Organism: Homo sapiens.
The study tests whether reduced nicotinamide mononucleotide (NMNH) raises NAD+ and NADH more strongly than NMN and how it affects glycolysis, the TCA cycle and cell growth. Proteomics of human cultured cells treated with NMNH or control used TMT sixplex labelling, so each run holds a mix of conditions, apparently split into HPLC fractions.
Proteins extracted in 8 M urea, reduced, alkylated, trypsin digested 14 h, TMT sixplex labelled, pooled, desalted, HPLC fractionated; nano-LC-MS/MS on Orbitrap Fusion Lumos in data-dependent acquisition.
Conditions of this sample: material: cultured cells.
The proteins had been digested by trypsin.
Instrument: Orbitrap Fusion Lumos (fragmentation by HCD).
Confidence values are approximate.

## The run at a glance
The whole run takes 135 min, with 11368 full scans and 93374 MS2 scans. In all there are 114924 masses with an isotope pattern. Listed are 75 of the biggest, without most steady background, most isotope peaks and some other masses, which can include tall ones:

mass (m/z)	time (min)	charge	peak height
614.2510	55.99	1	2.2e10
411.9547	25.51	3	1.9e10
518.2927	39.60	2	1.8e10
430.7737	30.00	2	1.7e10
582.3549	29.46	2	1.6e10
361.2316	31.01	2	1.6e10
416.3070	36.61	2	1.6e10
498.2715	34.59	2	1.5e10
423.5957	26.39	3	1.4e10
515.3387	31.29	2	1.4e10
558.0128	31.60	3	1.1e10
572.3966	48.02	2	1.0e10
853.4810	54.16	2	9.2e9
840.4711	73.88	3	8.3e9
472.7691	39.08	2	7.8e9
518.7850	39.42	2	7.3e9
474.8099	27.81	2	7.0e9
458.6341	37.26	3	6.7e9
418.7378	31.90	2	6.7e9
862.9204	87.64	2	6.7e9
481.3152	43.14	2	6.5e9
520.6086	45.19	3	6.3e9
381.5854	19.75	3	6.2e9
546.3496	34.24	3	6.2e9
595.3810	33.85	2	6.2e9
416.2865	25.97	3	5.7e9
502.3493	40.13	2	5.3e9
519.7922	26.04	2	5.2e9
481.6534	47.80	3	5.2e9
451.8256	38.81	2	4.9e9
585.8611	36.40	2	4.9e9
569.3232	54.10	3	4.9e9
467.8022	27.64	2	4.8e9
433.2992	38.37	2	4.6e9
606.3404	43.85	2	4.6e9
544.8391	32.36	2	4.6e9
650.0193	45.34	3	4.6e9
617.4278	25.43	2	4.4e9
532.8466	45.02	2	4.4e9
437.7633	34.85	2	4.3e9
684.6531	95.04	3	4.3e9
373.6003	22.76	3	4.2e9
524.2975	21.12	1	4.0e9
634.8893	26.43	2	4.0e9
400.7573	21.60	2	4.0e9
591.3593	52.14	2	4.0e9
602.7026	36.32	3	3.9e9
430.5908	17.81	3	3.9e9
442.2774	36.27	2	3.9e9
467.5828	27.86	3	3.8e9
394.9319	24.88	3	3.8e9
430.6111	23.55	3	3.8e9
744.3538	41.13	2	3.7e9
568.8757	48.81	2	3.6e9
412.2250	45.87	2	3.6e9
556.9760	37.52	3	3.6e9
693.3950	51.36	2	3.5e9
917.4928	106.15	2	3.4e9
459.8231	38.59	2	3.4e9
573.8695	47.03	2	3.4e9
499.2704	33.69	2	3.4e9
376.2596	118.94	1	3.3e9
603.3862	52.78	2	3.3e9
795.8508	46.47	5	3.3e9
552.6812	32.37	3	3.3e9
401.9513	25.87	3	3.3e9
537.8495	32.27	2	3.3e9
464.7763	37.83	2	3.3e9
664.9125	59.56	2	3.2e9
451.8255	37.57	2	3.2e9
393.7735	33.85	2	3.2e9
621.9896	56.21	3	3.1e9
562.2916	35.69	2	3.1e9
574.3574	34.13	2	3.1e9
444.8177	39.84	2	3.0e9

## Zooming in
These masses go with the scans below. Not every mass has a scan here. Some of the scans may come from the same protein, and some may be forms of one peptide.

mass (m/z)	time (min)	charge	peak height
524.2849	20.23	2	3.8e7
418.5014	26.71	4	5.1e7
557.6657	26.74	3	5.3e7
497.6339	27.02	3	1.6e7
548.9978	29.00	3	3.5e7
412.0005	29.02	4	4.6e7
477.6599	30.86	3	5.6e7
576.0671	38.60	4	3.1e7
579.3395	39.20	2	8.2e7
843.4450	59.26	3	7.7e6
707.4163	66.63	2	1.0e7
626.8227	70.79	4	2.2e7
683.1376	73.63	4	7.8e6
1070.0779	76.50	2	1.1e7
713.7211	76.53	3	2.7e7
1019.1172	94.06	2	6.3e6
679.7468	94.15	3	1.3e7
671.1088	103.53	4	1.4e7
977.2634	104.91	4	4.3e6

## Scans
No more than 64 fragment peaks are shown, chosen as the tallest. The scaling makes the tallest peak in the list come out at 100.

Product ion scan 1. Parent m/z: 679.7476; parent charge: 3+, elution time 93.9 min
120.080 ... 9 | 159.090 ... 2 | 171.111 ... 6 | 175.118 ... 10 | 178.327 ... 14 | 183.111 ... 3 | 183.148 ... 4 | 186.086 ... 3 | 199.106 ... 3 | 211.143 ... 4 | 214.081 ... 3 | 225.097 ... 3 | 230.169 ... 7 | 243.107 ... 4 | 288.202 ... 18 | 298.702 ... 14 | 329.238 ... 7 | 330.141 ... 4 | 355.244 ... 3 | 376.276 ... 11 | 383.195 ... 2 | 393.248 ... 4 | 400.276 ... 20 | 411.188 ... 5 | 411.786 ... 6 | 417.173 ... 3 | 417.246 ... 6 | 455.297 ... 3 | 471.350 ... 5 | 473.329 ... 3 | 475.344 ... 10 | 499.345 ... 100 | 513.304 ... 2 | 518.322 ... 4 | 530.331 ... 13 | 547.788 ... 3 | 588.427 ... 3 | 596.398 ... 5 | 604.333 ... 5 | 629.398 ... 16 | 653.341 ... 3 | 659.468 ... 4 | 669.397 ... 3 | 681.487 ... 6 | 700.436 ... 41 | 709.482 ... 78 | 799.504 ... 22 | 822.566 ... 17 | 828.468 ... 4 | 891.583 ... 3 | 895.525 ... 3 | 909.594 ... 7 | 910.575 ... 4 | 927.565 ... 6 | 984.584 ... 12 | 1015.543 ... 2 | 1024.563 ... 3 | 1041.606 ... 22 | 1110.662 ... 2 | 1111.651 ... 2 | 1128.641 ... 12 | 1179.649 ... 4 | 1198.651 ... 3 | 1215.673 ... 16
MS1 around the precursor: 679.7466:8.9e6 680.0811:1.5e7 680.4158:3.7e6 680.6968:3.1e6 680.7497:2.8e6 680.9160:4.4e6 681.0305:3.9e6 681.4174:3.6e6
Annotated peaks:
y1: 175.118
y2: 288.202
y3: 417.246
y4: 530.331
y5: 629.398
y6: 700.436
y7: 799.504
y8: 927.565
y9: 984.584
y10: 1041.606
y11: 1128.641
y12: 1215.673
b1: 329.238
b2: 400.276
b3: 499.345
b4: 596.398
b5: 709.482
b6: 822.566
b7: 909.594
y4-NH3: 513.304
y12-NH3: 1198.651
b7-H2O: 891.583
a3: 471.350
a5: 681.487
int AV: 171.111
int PL-CO: 183.148
int GQ: 186.086
int PL: 211.143
int GGQ: 243.107
int SGGQ: 330.141
whole tag: 230.169
Leading candidate: (+229.16)-VAVPLLSSGGQVAVLELR
Probability: 0.99

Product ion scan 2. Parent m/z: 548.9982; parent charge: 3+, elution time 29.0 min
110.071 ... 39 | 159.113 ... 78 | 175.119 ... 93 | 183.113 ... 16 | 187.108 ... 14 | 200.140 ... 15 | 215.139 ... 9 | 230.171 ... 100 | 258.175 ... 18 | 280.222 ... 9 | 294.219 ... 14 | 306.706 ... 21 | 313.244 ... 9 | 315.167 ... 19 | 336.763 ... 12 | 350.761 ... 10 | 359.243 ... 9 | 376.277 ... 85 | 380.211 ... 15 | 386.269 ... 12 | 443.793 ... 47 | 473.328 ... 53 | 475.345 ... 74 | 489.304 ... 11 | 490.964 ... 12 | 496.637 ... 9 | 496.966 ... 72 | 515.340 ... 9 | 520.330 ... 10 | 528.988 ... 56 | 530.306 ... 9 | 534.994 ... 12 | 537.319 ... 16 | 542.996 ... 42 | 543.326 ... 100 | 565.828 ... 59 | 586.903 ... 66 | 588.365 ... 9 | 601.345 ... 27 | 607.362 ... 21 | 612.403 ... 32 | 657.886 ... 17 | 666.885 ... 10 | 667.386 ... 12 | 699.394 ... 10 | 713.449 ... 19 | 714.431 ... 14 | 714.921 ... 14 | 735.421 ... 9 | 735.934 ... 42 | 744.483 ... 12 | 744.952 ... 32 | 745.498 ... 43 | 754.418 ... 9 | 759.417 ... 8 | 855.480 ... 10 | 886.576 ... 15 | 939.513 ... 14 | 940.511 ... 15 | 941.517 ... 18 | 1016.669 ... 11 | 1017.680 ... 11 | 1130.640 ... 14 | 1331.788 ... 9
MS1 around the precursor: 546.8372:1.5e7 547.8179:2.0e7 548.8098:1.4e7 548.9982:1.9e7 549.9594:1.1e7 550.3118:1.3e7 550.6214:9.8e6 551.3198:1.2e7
Annotated peaks:
y1: 175.119
y4: 515.340
y4++: 258.175
y6: 759.417
y6++: 380.211
b1++: 294.219
b2++: 350.761
b4: 886.576
b4++: 443.793
b6: 1130.640
b6++: 565.828
b7++: 601.345
b8++: 657.886
b9++: 735.934
precursor-H2O+++: 542.996
precursor-NH3+++: 543.326
whole tag: 230.171
Leading candidate: (+229.16)-K(+229.16)IADEDALRR
Probability: 0.99

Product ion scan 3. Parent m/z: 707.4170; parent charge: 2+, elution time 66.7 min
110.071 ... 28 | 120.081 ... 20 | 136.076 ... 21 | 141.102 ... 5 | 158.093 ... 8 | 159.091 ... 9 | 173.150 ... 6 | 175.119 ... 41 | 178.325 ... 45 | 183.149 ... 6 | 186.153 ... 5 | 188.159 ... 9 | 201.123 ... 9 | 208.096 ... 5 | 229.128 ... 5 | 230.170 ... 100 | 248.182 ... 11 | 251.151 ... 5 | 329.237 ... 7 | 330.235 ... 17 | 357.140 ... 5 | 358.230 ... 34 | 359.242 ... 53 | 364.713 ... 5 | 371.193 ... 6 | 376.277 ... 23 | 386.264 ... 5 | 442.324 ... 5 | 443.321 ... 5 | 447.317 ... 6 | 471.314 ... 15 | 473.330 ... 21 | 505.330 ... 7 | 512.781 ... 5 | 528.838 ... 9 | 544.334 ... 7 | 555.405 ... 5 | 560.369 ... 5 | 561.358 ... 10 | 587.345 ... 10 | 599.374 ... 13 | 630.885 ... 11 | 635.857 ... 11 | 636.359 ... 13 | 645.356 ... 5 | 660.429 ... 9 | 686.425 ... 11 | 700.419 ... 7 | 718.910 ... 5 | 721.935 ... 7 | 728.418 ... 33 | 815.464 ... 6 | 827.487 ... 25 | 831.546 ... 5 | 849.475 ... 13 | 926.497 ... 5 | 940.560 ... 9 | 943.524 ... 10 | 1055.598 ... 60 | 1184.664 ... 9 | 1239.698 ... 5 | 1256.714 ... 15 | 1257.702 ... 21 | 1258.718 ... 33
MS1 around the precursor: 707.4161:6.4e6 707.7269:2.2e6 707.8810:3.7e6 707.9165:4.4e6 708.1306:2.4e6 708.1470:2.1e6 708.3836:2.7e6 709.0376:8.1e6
Annotated peaks:
y1: 175.119
y3: 359.242
y6: 686.425
y7: 815.464
y8: 943.524
b1: 358.230
b2: 471.314
b3: 599.374
b4: 728.418
b5: 827.487
b6: 940.560
b7: 1055.598
y1-NH3: 158.093
y2-NH3: 229.128
y8-NH3: 926.497
a1: 330.235
a2: 443.321
a4: 700.419
int LQE: 371.193
whole tag: 230.170
Leading candidate: (+229.16)-QLQEVLDIAR
Probability: 0.99

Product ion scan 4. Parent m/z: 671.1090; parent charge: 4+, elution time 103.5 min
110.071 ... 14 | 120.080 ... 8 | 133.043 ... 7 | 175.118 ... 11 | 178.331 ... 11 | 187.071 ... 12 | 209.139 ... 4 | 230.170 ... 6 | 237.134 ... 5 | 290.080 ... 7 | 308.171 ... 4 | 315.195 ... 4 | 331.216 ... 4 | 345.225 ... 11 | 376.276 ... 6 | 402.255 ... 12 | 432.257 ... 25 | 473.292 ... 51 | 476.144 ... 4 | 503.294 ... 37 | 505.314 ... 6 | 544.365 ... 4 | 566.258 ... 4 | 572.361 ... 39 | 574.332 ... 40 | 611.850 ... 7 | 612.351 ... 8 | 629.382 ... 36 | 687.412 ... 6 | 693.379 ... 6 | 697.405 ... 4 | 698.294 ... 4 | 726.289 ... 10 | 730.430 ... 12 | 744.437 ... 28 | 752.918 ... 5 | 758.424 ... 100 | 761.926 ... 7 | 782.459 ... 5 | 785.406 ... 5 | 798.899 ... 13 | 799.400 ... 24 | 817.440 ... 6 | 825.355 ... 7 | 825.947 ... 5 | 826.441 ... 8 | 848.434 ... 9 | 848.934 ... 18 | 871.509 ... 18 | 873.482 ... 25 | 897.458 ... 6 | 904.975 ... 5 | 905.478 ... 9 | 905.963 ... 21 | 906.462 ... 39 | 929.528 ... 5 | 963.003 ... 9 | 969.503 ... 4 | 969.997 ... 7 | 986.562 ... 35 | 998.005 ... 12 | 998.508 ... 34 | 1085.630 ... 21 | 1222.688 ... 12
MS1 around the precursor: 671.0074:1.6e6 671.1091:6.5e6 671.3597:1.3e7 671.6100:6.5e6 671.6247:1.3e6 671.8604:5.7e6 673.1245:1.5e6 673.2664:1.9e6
Annotated peaks:
y1: 175.118
y3: 345.225
y4: 432.257
y5: 503.294
y6: 574.332
y7: 687.412
y8: 744.437
y9: 873.482
y10: 986.562
y11: 1085.630
y12: 1222.688
y12++: 611.850
y16++: 825.947
y17++: 905.963
b1: 331.216
b2: 402.255
b3: 473.292
b4: 572.361
b5: 629.382
b6: 758.424
b7: 871.509
b13++: 798.899
b14++: 848.434
b15++: 904.975
b16++: 969.503
b17++: 998.005
a4: 544.365
a6: 730.430
int GE: 187.071
int HV-CO: 209.139
int HV: 237.134
int C(+57.02)E: 290.080
int GLH: 308.171
int C(+57.02)EEG: 476.144
imm. H: 110.071
imm. C(cam): 133.043
whole tag: 230.170
y12++ isotope: 612.351
b13++ isotope: 799.400
b14++ isotope: 848.934
b15++ isotope: 905.478
y17++ isotope: 906.462
b16++ isotope: 969.997
Leading candidate: (+229.16)-TAAVGEIC(+57.02)EEGLHVLEGLAASGLR
Probability: 0.99

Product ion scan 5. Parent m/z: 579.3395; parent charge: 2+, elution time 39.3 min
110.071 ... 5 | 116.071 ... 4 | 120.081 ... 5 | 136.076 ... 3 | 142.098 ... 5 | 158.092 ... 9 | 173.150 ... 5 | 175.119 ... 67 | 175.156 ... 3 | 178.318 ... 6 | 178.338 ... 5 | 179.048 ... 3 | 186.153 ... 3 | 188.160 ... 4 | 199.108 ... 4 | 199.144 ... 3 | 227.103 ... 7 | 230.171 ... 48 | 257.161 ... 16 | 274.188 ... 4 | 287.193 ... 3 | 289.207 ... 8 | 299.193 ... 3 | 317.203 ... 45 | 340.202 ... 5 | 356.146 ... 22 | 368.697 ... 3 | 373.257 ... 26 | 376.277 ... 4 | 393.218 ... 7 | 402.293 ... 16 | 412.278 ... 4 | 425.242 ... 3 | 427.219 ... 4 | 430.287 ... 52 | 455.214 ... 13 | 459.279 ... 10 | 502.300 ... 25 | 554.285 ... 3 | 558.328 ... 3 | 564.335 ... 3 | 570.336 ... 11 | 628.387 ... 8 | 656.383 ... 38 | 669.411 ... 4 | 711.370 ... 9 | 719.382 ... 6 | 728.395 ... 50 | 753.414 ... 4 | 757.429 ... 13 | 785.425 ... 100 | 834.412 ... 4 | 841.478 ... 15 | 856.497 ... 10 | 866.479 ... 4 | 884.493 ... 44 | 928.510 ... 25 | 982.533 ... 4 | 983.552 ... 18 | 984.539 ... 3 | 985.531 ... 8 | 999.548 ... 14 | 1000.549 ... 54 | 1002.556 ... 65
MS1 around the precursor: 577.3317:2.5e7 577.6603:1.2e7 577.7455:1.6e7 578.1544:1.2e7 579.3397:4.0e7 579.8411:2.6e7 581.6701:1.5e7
Annotated peaks:
y1: 175.119
y2: 274.188
y3: 373.257
y4: 502.300
y6: 728.395
y7: 841.478
b1: 317.203
b2: 430.287
b4: 656.383
b5: 785.425
b6: 884.493
y1-NH3: 158.092
y2-NH3: 257.161
y6-NH3: 711.370
b2-H2O: 412.278
b6-H2O: 866.479
a1: 289.207
a2: 402.293
a4: 628.387
a5: 757.429
a6: 856.497
precursor-H2O++: 570.336
int PE-CO: 199.108
int VV: 199.144
int PE: 227.103
int PEE: 356.146
int PEEV: 455.214
int PEEVV: 554.285
whole tag: 230.171
Leading candidate: (+229.16)-SLPEEVVR
Probability: 0.99

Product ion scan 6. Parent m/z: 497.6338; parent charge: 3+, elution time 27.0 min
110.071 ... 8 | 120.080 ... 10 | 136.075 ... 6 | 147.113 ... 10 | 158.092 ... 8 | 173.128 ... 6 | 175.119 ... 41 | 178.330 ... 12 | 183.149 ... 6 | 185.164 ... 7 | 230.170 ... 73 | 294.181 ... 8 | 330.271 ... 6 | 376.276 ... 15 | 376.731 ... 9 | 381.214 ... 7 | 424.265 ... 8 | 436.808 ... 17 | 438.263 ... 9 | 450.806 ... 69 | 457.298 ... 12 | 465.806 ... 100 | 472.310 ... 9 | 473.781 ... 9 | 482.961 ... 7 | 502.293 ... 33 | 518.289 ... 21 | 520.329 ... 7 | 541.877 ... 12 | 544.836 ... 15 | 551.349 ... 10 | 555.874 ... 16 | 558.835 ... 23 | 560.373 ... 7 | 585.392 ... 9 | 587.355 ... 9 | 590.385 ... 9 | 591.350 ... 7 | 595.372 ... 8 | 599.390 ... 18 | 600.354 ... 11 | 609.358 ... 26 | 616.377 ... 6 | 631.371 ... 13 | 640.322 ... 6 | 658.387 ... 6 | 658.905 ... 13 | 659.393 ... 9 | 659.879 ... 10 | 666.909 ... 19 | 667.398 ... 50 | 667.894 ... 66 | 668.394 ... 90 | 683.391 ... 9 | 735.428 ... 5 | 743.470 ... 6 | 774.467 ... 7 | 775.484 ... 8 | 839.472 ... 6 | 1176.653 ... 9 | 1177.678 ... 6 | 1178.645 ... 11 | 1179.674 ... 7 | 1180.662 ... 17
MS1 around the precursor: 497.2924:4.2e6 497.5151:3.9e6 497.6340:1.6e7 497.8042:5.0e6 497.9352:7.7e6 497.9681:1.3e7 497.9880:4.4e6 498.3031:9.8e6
Annotated peaks:
y1: 175.119
y6: 616.377
y8++: 551.349
b3++: 438.263
b4++: 473.781
b5++: 502.293
b6++: 558.835
b7++: 609.358
y1-NH3: 158.092
b7-H2O++: 600.354
whole tag: 230.170
Leading candidate: (+229.16)-C(+57.02)K(+229.16)QAGITVR
Probability: 0.99

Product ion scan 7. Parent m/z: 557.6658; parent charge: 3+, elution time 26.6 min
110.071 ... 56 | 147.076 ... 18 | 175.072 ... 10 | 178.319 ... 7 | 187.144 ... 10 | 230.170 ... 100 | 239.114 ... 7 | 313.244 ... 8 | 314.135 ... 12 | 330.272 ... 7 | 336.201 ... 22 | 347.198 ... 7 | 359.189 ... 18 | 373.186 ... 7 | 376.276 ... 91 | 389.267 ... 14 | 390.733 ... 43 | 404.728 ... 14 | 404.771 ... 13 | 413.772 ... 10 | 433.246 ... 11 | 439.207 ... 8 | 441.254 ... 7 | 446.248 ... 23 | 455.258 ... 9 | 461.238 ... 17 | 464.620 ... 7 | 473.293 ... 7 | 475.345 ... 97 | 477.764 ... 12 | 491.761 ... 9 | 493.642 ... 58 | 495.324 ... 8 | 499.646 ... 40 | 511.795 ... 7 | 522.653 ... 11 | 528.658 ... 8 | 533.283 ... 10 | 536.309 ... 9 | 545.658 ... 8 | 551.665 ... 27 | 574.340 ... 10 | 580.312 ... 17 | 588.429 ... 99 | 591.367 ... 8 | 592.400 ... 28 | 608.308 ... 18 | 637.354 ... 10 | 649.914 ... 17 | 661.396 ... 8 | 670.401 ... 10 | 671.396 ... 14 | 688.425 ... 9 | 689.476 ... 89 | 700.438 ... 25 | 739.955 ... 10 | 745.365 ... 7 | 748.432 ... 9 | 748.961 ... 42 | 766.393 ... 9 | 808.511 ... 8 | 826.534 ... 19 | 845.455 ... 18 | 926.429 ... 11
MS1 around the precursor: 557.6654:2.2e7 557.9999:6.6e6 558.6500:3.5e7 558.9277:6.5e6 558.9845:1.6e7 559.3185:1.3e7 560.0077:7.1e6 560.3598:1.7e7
Annotated peaks:
y1: 376.276
y2: 475.345
y3: 588.429
y4: 689.476
y5: 826.534
y5++: 413.772
y6++: 592.400
y7++: 649.914
y8++: 700.438
y9++: 748.961
y9+++: 499.646
y10+++: 528.658
b2: 175.072
b6: 845.455
b7++: 491.761
y5-H2O++: 404.771
y9-H2O++: 739.955
b8-H2O++: 533.283
a2: 147.076
precursor-H2O+++: 551.665
int HT: 239.114
int PTD: 314.135
int DK(+229.16): 473.293
int K(+229.16)H: 495.324
int TDK(+229.16): 574.340
int PTDK(+229.16): 671.396
imm. H: 110.071
whole tag: 230.170
Leading candidate: SSPTDK(+229.16)HTLVK(+229.16)
Probability: 0.99

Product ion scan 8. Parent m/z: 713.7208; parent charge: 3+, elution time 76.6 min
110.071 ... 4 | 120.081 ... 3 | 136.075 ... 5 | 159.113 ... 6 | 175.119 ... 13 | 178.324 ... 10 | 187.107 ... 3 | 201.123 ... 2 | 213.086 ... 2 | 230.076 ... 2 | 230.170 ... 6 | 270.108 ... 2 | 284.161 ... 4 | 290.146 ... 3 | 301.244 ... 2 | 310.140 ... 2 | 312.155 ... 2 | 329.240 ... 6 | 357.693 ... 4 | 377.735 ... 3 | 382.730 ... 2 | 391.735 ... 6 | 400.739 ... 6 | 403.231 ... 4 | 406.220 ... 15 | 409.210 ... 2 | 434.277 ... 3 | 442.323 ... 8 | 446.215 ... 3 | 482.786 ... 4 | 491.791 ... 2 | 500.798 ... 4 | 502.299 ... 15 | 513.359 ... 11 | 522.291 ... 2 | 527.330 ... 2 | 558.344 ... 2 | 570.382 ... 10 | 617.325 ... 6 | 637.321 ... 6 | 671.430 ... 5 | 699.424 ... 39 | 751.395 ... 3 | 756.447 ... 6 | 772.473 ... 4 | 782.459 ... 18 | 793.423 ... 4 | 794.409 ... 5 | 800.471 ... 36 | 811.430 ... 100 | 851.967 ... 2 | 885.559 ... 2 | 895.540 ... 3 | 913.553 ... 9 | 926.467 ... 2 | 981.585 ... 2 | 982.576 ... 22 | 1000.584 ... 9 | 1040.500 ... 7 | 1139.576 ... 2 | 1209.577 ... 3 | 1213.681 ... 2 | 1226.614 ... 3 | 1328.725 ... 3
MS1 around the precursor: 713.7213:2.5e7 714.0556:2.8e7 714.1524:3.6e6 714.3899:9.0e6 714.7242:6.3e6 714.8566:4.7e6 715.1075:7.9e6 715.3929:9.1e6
Annotated peaks:
y1: 175.119
y2: 290.146
y3: 403.231
y4: 502.299
y5: 617.325
y6++: 357.693
y7: 811.430
y7++: 406.220
y8: 926.467
y9: 1040.500
y10: 1139.576
b1: 329.240
b2: 442.323
b3: 513.359
b4: 570.382
b5: 699.424
b6: 800.471
b7: 913.553
b8: 1000.584
b11: 1328.725
y7-H2O: 793.423
y7-NH3: 794.409
y11-NH3: 1209.577
b6-H2O: 782.459
b7-H2O: 895.540
b8-H2O: 982.576
a1: 301.244
a5: 671.430
a6: 772.473
a7: 885.559
int SV-CO: 159.113
int SV: 187.107
int LS: 201.123
int DP: 213.086
int ND: 230.076
int DPP: 310.140
int PDV: 312.155
int PPDV: 409.210
int PPDVL: 522.291
int PPDVLD: 637.321
whole tag: 230.170
Leading candidate: (+229.16)-VLAGETLSVNDPPDVLDR
Probability: 0.99

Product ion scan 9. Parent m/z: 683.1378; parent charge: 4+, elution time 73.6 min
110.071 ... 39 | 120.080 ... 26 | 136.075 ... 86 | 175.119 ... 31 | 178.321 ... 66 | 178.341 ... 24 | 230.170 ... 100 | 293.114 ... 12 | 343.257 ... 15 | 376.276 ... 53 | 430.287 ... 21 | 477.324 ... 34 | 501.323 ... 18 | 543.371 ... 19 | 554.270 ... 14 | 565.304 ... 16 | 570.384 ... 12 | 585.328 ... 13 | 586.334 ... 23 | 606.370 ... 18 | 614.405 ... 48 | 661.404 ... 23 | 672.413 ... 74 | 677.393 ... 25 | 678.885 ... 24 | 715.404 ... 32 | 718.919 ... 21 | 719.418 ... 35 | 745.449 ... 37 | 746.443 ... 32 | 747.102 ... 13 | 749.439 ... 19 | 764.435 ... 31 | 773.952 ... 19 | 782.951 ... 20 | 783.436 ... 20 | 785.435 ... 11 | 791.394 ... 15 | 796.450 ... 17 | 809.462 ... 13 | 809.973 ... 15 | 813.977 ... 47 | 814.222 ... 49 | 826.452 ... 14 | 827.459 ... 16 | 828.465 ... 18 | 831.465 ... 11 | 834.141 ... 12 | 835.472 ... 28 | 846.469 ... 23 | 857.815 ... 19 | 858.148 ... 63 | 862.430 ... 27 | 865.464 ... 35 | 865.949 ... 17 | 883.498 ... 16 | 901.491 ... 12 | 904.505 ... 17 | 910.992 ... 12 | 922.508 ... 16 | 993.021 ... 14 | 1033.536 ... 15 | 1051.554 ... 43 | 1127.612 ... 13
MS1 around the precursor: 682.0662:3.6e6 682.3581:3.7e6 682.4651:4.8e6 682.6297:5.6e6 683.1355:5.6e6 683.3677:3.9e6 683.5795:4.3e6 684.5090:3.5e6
Annotated peaks:
y1: 376.276
y2: 477.324
y3: 606.370
y5: 764.435
y8++: 661.404
y9++: 718.919
y10++: 782.951
b1: 343.257
b2: 430.287
b3: 543.371
b4: 672.413
b5: 835.472
b6: 922.508
b7: 1051.554
y10-H2O++: 773.952
b6-H2O: 904.505
b7-H2O: 1033.536
imm. Y: 136.075
whole tag: 230.170
y9++ isotope: 719.418
Leading candidate: (+229.16)-ISLEYSELQDK(+229.16)VTSAETK(+229.16) via the M+1 peak
Probability: 0.99

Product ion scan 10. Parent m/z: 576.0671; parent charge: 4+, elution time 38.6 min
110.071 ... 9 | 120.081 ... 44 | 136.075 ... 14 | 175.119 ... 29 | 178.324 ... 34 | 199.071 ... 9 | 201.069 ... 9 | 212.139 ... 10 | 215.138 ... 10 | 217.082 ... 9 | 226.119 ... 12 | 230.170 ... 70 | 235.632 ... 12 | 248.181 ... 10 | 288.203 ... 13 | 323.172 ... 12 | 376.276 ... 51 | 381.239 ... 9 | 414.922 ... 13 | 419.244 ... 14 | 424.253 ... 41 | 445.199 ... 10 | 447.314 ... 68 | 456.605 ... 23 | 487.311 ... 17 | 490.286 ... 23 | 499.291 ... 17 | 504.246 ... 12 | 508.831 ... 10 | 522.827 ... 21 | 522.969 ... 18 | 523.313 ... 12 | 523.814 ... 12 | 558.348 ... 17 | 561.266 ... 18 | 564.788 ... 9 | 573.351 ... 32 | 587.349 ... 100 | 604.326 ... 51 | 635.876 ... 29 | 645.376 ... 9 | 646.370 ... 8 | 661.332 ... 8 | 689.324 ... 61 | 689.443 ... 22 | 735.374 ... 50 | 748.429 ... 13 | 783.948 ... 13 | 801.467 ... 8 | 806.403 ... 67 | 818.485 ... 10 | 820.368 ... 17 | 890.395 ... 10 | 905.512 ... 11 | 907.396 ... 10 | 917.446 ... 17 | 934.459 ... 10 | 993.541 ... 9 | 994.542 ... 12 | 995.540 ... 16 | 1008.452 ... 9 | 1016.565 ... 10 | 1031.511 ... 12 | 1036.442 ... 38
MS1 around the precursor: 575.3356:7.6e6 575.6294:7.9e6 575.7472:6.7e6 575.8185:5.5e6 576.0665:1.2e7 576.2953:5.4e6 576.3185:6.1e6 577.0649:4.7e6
Annotated peaks:
y1: 175.119
y3: 419.244
y4: 490.286
y5: 604.326
y6: 735.374
y7: 806.403
y8: 934.459
y9: 1031.511
y10++: 564.788
b2: 487.311
b5++: 522.827
b6++: 587.349
b7++: 635.876
b7+++: 424.253
b8+++: 456.605
b9++: 748.429
b9+++: 499.291
b10++: 783.948
b10+++: 522.969
y8-NH3: 917.446
int PQ: 226.119
int PPQ: 323.172
int EK(+229.16)A: 558.348
whole tag: 230.170
Leading candidate: K(+229.16)EEK(+229.16)AEPPQAMNALMR
Probability: 0.95

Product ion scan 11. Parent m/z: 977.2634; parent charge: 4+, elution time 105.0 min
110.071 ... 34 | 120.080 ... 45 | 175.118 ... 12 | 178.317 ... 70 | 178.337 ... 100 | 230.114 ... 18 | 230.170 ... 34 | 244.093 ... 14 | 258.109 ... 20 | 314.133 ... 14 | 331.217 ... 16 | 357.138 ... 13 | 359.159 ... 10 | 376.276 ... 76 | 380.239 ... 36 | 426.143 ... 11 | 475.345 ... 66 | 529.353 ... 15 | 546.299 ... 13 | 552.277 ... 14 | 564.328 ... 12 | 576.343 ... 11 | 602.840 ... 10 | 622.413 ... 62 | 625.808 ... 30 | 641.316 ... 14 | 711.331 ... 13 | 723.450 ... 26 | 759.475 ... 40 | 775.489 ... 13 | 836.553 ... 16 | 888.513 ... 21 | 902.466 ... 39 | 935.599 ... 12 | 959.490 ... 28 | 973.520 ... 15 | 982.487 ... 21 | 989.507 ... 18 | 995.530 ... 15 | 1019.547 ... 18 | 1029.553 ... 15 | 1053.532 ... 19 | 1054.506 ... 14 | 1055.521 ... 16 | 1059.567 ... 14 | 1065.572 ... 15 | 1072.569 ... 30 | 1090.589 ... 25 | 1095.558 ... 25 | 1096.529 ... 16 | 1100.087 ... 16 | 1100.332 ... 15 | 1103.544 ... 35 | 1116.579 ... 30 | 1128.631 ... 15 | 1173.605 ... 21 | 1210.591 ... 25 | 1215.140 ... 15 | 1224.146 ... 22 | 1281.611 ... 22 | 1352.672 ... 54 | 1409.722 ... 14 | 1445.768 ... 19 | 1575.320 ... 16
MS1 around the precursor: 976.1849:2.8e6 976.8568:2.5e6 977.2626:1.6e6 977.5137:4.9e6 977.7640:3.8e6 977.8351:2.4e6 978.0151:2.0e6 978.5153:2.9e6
Annotated peaks:
y1: 376.276
y2: 475.345
y3: 622.413
y4: 759.475
y4++: 380.239
y5: 888.513
y6: 1019.547
y7: 1090.589
b1: 331.217
b6: 902.466
b7: 959.490
b8: 1072.569
b17++: 1116.579
b26+++: 1095.558
y18-H2O++: 1224.146
y20-NH3++: 1352.672
int TQ: 230.114
int DQ: 244.093
int QE: 258.109
imm. H: 110.071
imm. F: 120.080
whole tag: 230.170
Leading candidate: (+229.16)-TVEDLDGLIQQIYRDQDLTQEIAMEHFVK(+229.16)
Probability: 0.90

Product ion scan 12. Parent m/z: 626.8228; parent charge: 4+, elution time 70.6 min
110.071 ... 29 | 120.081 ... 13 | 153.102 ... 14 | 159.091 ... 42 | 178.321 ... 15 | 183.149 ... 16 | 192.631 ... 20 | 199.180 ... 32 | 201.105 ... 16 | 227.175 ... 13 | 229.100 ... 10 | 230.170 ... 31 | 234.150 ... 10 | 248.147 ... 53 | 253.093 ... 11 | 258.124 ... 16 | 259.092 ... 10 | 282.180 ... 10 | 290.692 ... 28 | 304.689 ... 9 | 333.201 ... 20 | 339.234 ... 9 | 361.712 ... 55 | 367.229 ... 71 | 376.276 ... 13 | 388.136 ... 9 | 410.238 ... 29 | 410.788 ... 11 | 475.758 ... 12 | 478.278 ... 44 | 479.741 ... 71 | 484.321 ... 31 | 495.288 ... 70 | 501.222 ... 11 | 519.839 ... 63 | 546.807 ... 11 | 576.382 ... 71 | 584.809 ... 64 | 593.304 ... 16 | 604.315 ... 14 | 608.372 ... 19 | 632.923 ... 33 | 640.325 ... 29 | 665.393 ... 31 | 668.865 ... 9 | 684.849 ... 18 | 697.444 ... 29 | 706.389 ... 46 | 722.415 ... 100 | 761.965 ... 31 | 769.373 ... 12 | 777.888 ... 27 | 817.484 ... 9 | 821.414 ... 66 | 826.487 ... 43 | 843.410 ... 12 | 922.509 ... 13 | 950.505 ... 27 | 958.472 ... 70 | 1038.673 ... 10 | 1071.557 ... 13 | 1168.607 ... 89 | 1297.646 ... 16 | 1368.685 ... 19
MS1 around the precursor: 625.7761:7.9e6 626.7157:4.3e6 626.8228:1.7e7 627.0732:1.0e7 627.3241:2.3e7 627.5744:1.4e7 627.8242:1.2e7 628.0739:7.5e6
Annotated peaks:
y4: 478.278
y5: 593.304
y6: 706.389
y7: 821.414
y8: 958.472
y8++: 479.741
y9: 1071.557
y10: 1168.607
y10++: 584.809
y11: 1297.646
y12: 1368.685
y12++: 684.849
y13++: 777.888
y14++: 843.410
b1: 367.229
b2: 495.288
b2++: 248.147
b3: 608.372
b3++: 304.689
b4: 665.393
b4++: 333.201
b5: 722.415
b5++: 361.712
b6++: 410.238
b7: 950.505
b7++: 475.758
b9++: 604.315
y11-H2O++: 640.325
y13-NH3++: 769.373
a1: 339.234
a7: 922.509
int PM-CO: 201.105
int PM: 229.100
int HD: 253.093
int WA: 258.124
imm. H: 110.071
imm. F: 120.081
imm. W: 159.091
whole tag: 230.170
Leading candidate: (+229.16)-HQLGGPMWAEPIHDLDFVGR
Probability: 0.99

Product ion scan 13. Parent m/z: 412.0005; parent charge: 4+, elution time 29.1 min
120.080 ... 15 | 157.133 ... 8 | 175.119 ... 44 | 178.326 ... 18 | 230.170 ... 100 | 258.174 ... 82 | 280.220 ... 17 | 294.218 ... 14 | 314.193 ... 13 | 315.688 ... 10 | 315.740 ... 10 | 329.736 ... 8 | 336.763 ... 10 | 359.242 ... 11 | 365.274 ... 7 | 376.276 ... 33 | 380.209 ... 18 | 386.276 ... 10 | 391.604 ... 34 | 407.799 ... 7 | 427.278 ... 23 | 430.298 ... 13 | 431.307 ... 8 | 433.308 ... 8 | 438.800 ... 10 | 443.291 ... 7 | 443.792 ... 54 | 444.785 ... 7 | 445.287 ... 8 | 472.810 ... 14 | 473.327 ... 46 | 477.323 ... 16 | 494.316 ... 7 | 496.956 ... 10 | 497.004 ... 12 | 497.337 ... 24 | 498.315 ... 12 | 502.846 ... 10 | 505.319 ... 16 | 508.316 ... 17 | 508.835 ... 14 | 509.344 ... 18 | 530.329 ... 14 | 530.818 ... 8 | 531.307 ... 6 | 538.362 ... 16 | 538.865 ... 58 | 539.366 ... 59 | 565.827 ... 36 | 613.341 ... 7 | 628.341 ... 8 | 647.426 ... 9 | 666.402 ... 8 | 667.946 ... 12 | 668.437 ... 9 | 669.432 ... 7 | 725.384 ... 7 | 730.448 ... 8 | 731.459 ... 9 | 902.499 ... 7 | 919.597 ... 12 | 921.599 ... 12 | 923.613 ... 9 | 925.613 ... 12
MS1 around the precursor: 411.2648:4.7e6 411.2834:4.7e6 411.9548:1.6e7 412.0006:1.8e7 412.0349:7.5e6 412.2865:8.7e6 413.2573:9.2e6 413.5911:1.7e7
The same neutral mass as scan 2, at another charge and at about the same time. Shared peaks include that scan's b1++, b4++, b6++, y1, y4++ and y6++.
Annotated peaks:
y1: 175.119
y4++: 258.174
y5++: 315.688
y6++: 380.209
b1++: 294.218
b3++: 386.276
b4++: 443.792
b5++: 508.316
b6++: 565.827
y2-NH3: 314.193
y3-NH3: 427.278
y4-NH3: 498.315
y5-NH3: 613.341
whole tag: 230.170
Leading candidate: (+229.16)-K(+229.16)IADEDALRR
Probability: 0.99

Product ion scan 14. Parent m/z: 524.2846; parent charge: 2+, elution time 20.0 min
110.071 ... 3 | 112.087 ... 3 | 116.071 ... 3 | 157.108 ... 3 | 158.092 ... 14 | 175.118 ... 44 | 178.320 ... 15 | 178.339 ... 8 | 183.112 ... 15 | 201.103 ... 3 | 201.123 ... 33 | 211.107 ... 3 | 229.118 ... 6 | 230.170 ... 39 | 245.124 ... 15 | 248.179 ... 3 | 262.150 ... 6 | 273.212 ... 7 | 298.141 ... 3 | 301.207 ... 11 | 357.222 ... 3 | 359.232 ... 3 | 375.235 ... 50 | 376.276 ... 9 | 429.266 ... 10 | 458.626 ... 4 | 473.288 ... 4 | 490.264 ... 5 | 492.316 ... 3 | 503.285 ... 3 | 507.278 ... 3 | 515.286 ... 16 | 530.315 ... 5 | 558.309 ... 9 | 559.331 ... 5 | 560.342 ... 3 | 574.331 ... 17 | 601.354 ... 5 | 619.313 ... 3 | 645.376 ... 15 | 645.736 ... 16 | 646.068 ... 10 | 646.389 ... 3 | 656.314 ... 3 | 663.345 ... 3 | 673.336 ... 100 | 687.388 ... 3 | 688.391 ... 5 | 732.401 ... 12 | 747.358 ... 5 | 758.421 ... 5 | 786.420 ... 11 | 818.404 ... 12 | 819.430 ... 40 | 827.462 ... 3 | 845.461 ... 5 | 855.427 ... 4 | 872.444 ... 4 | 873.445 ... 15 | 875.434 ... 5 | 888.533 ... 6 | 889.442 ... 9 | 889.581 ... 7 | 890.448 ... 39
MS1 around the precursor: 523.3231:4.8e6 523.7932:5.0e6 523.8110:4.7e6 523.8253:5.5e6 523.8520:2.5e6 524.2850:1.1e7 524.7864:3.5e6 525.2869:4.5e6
Annotated peaks:
y1: 175.118
y2: 262.150
y3: 375.235
y4: 490.264
y5: 619.313
y6: 747.358
b1: 301.207
b2: 429.266
b3: 558.309
b4: 673.336
b5: 786.420
b6: 873.445
y1-H2O: 157.108
y1-NH3: 158.092
y2-NH3: 245.124
y3-H2O: 357.222
b4-NH3: 656.314
a1: 273.212
a3: 530.315
a5: 758.421
a6: 845.461
precursor-H2O++: 515.286
int IS-H2O: 183.112
int IS: 201.123
int DI: 229.118
imm. R-NH3: 112.087
whole tag: 230.170
Leading candidate: (+229.16)-AQEDISR
Probability: 0.99

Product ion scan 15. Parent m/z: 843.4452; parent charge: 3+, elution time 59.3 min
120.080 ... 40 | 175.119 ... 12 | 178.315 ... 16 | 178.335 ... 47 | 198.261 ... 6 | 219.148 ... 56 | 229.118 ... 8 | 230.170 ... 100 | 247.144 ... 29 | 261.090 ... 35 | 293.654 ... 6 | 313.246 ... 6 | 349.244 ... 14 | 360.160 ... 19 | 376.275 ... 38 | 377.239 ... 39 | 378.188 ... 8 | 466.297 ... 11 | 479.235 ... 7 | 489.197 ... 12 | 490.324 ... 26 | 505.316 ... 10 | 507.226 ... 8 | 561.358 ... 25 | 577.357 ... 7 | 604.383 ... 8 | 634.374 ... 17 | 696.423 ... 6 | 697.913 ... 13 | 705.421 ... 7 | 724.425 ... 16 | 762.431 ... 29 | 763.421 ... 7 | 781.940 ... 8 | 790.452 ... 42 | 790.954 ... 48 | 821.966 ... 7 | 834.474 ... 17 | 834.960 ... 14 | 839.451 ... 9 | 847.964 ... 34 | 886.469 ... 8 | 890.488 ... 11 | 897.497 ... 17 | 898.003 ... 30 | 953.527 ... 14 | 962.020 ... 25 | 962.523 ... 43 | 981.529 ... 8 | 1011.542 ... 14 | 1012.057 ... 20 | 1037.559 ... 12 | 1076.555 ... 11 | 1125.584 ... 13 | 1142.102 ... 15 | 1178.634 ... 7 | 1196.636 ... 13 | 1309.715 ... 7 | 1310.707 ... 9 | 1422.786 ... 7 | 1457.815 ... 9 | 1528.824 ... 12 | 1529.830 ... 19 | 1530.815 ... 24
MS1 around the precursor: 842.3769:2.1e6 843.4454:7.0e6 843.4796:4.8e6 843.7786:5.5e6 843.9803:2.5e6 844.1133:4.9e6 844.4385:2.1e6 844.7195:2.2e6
Annotated peaks:
y1: 376.275
y2: 490.324
y3: 577.357
y4: 634.374
y5: 705.421
y6: 762.431
y7: 890.488
y8: 1037.559
y9++: 697.913
y11++: 790.452
y12++: 847.964
y13++: 897.497
y14++: 962.020
y15++: 1011.542
b2: 247.144
b3: 378.188
b4: 507.226
y11-NH3++: 781.940
y12-NH3++: 839.451
a2: 219.148
a4: 479.235
int VME: 360.160
imm. F: 120.080
whole tag: 230.170
y11++ isotope: 790.954
y13++ isotope: 898.003
y14++ isotope: 962.523
Leading candidate: FVMEVEVDGQK(+229.16)FQGAGSNK(+229.16)
Probability: 0.99

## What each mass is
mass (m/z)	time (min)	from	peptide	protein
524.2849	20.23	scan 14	(+229.16)-AQEDISR	RNF40 (or a close relative)
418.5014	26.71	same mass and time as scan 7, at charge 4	SSPTDK(+229.16)HTLVK(+229.16)	ATP2B4 (or a close relative)
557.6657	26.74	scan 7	SSPTDK(+229.16)HTLVK(+229.16)	ATP2B4 (or a close relative)
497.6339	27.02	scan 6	(+229.16)-C(+57.02)K(+229.16)QAGITVR	ATP2B4
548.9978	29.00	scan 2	(+229.16)-K(+229.16)IADEDALRR	RNF40
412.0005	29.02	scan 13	(+229.16)-K(+229.16)IADEDALRR	RNF40
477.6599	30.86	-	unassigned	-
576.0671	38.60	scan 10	K(+229.16)EEK(+229.16)AEPPQAMNALMR	ILF3
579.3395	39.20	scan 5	(+229.16)-SLPEEVVR	RNF40
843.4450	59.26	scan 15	FVMEVEVDGQK(+229.16)FQGAGSNK(+229.16)	ILF3
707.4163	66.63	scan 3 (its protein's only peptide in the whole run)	(+229.16)-QLQEVLDIAR	PPIP5K2 (rests on one peptide)
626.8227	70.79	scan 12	(+229.16)-HQLGGPMWAEPIHDLDFVGR	TRMT1
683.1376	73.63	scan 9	(+229.16)-ISLEYSELQDK(+229.16)VTSAETK(+229.16) via the M+1 peak	RNF40
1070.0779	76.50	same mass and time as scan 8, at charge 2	(+229.16)-VLAGETLSVNDPPDVLDR	ILF3
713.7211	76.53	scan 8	(+229.16)-VLAGETLSVNDPPDVLDR	ILF3
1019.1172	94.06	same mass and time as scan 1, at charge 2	(+229.16)-VAVPLLSSGGQVAVLELR	CORO7 (or a close relative)
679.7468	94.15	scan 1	(+229.16)-VAVPLLSSGGQVAVLELR	CORO7 (or a close relative)
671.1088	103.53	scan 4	(+229.16)-TAAVGEIC(+57.02)EEGLHVLEGLAASGLR	TRMT1
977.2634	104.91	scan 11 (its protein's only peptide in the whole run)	(+229.16)-TVEDLDGLIQQIYRDQDLTQEIAMEHFVK(+229.16)	AKAP8L (rests on one peptide)

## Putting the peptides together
- Scans 2, 5, 9, 13 and 14: 4 peptides of E3 ubiquitin-protein ligase BRE1B (RNF40, O75150). These scans cover residues 254-271, 376-383, 720-729 and 908-914 of its 1001 residues. 1 of the peptides could also come from a close relative.
- Scans 4 and 12: 2 peptides of tRNA (guanine(26)-N(2))-dimethyltransferase (TRMT1, Q9NXH9). These scans cover residues 143-166 and 391-410 of its 659 residues.
- Scans 6 and 7: 2 peptides of Plasma membrane calcium-transporting ATPase 4 (ATP2B4, P23634). These scans cover residues 685-693 and 756-766 of its 1241 residues. 1 of the peptides could also come from a close relative.
- Scans 8, 10 and 15: 3 peptides of Interleukin enhancer-binding factor 3 (ILF3, Q12906). These scans cover residues 183-200, 393-408 and 555-573 of its 894 residues.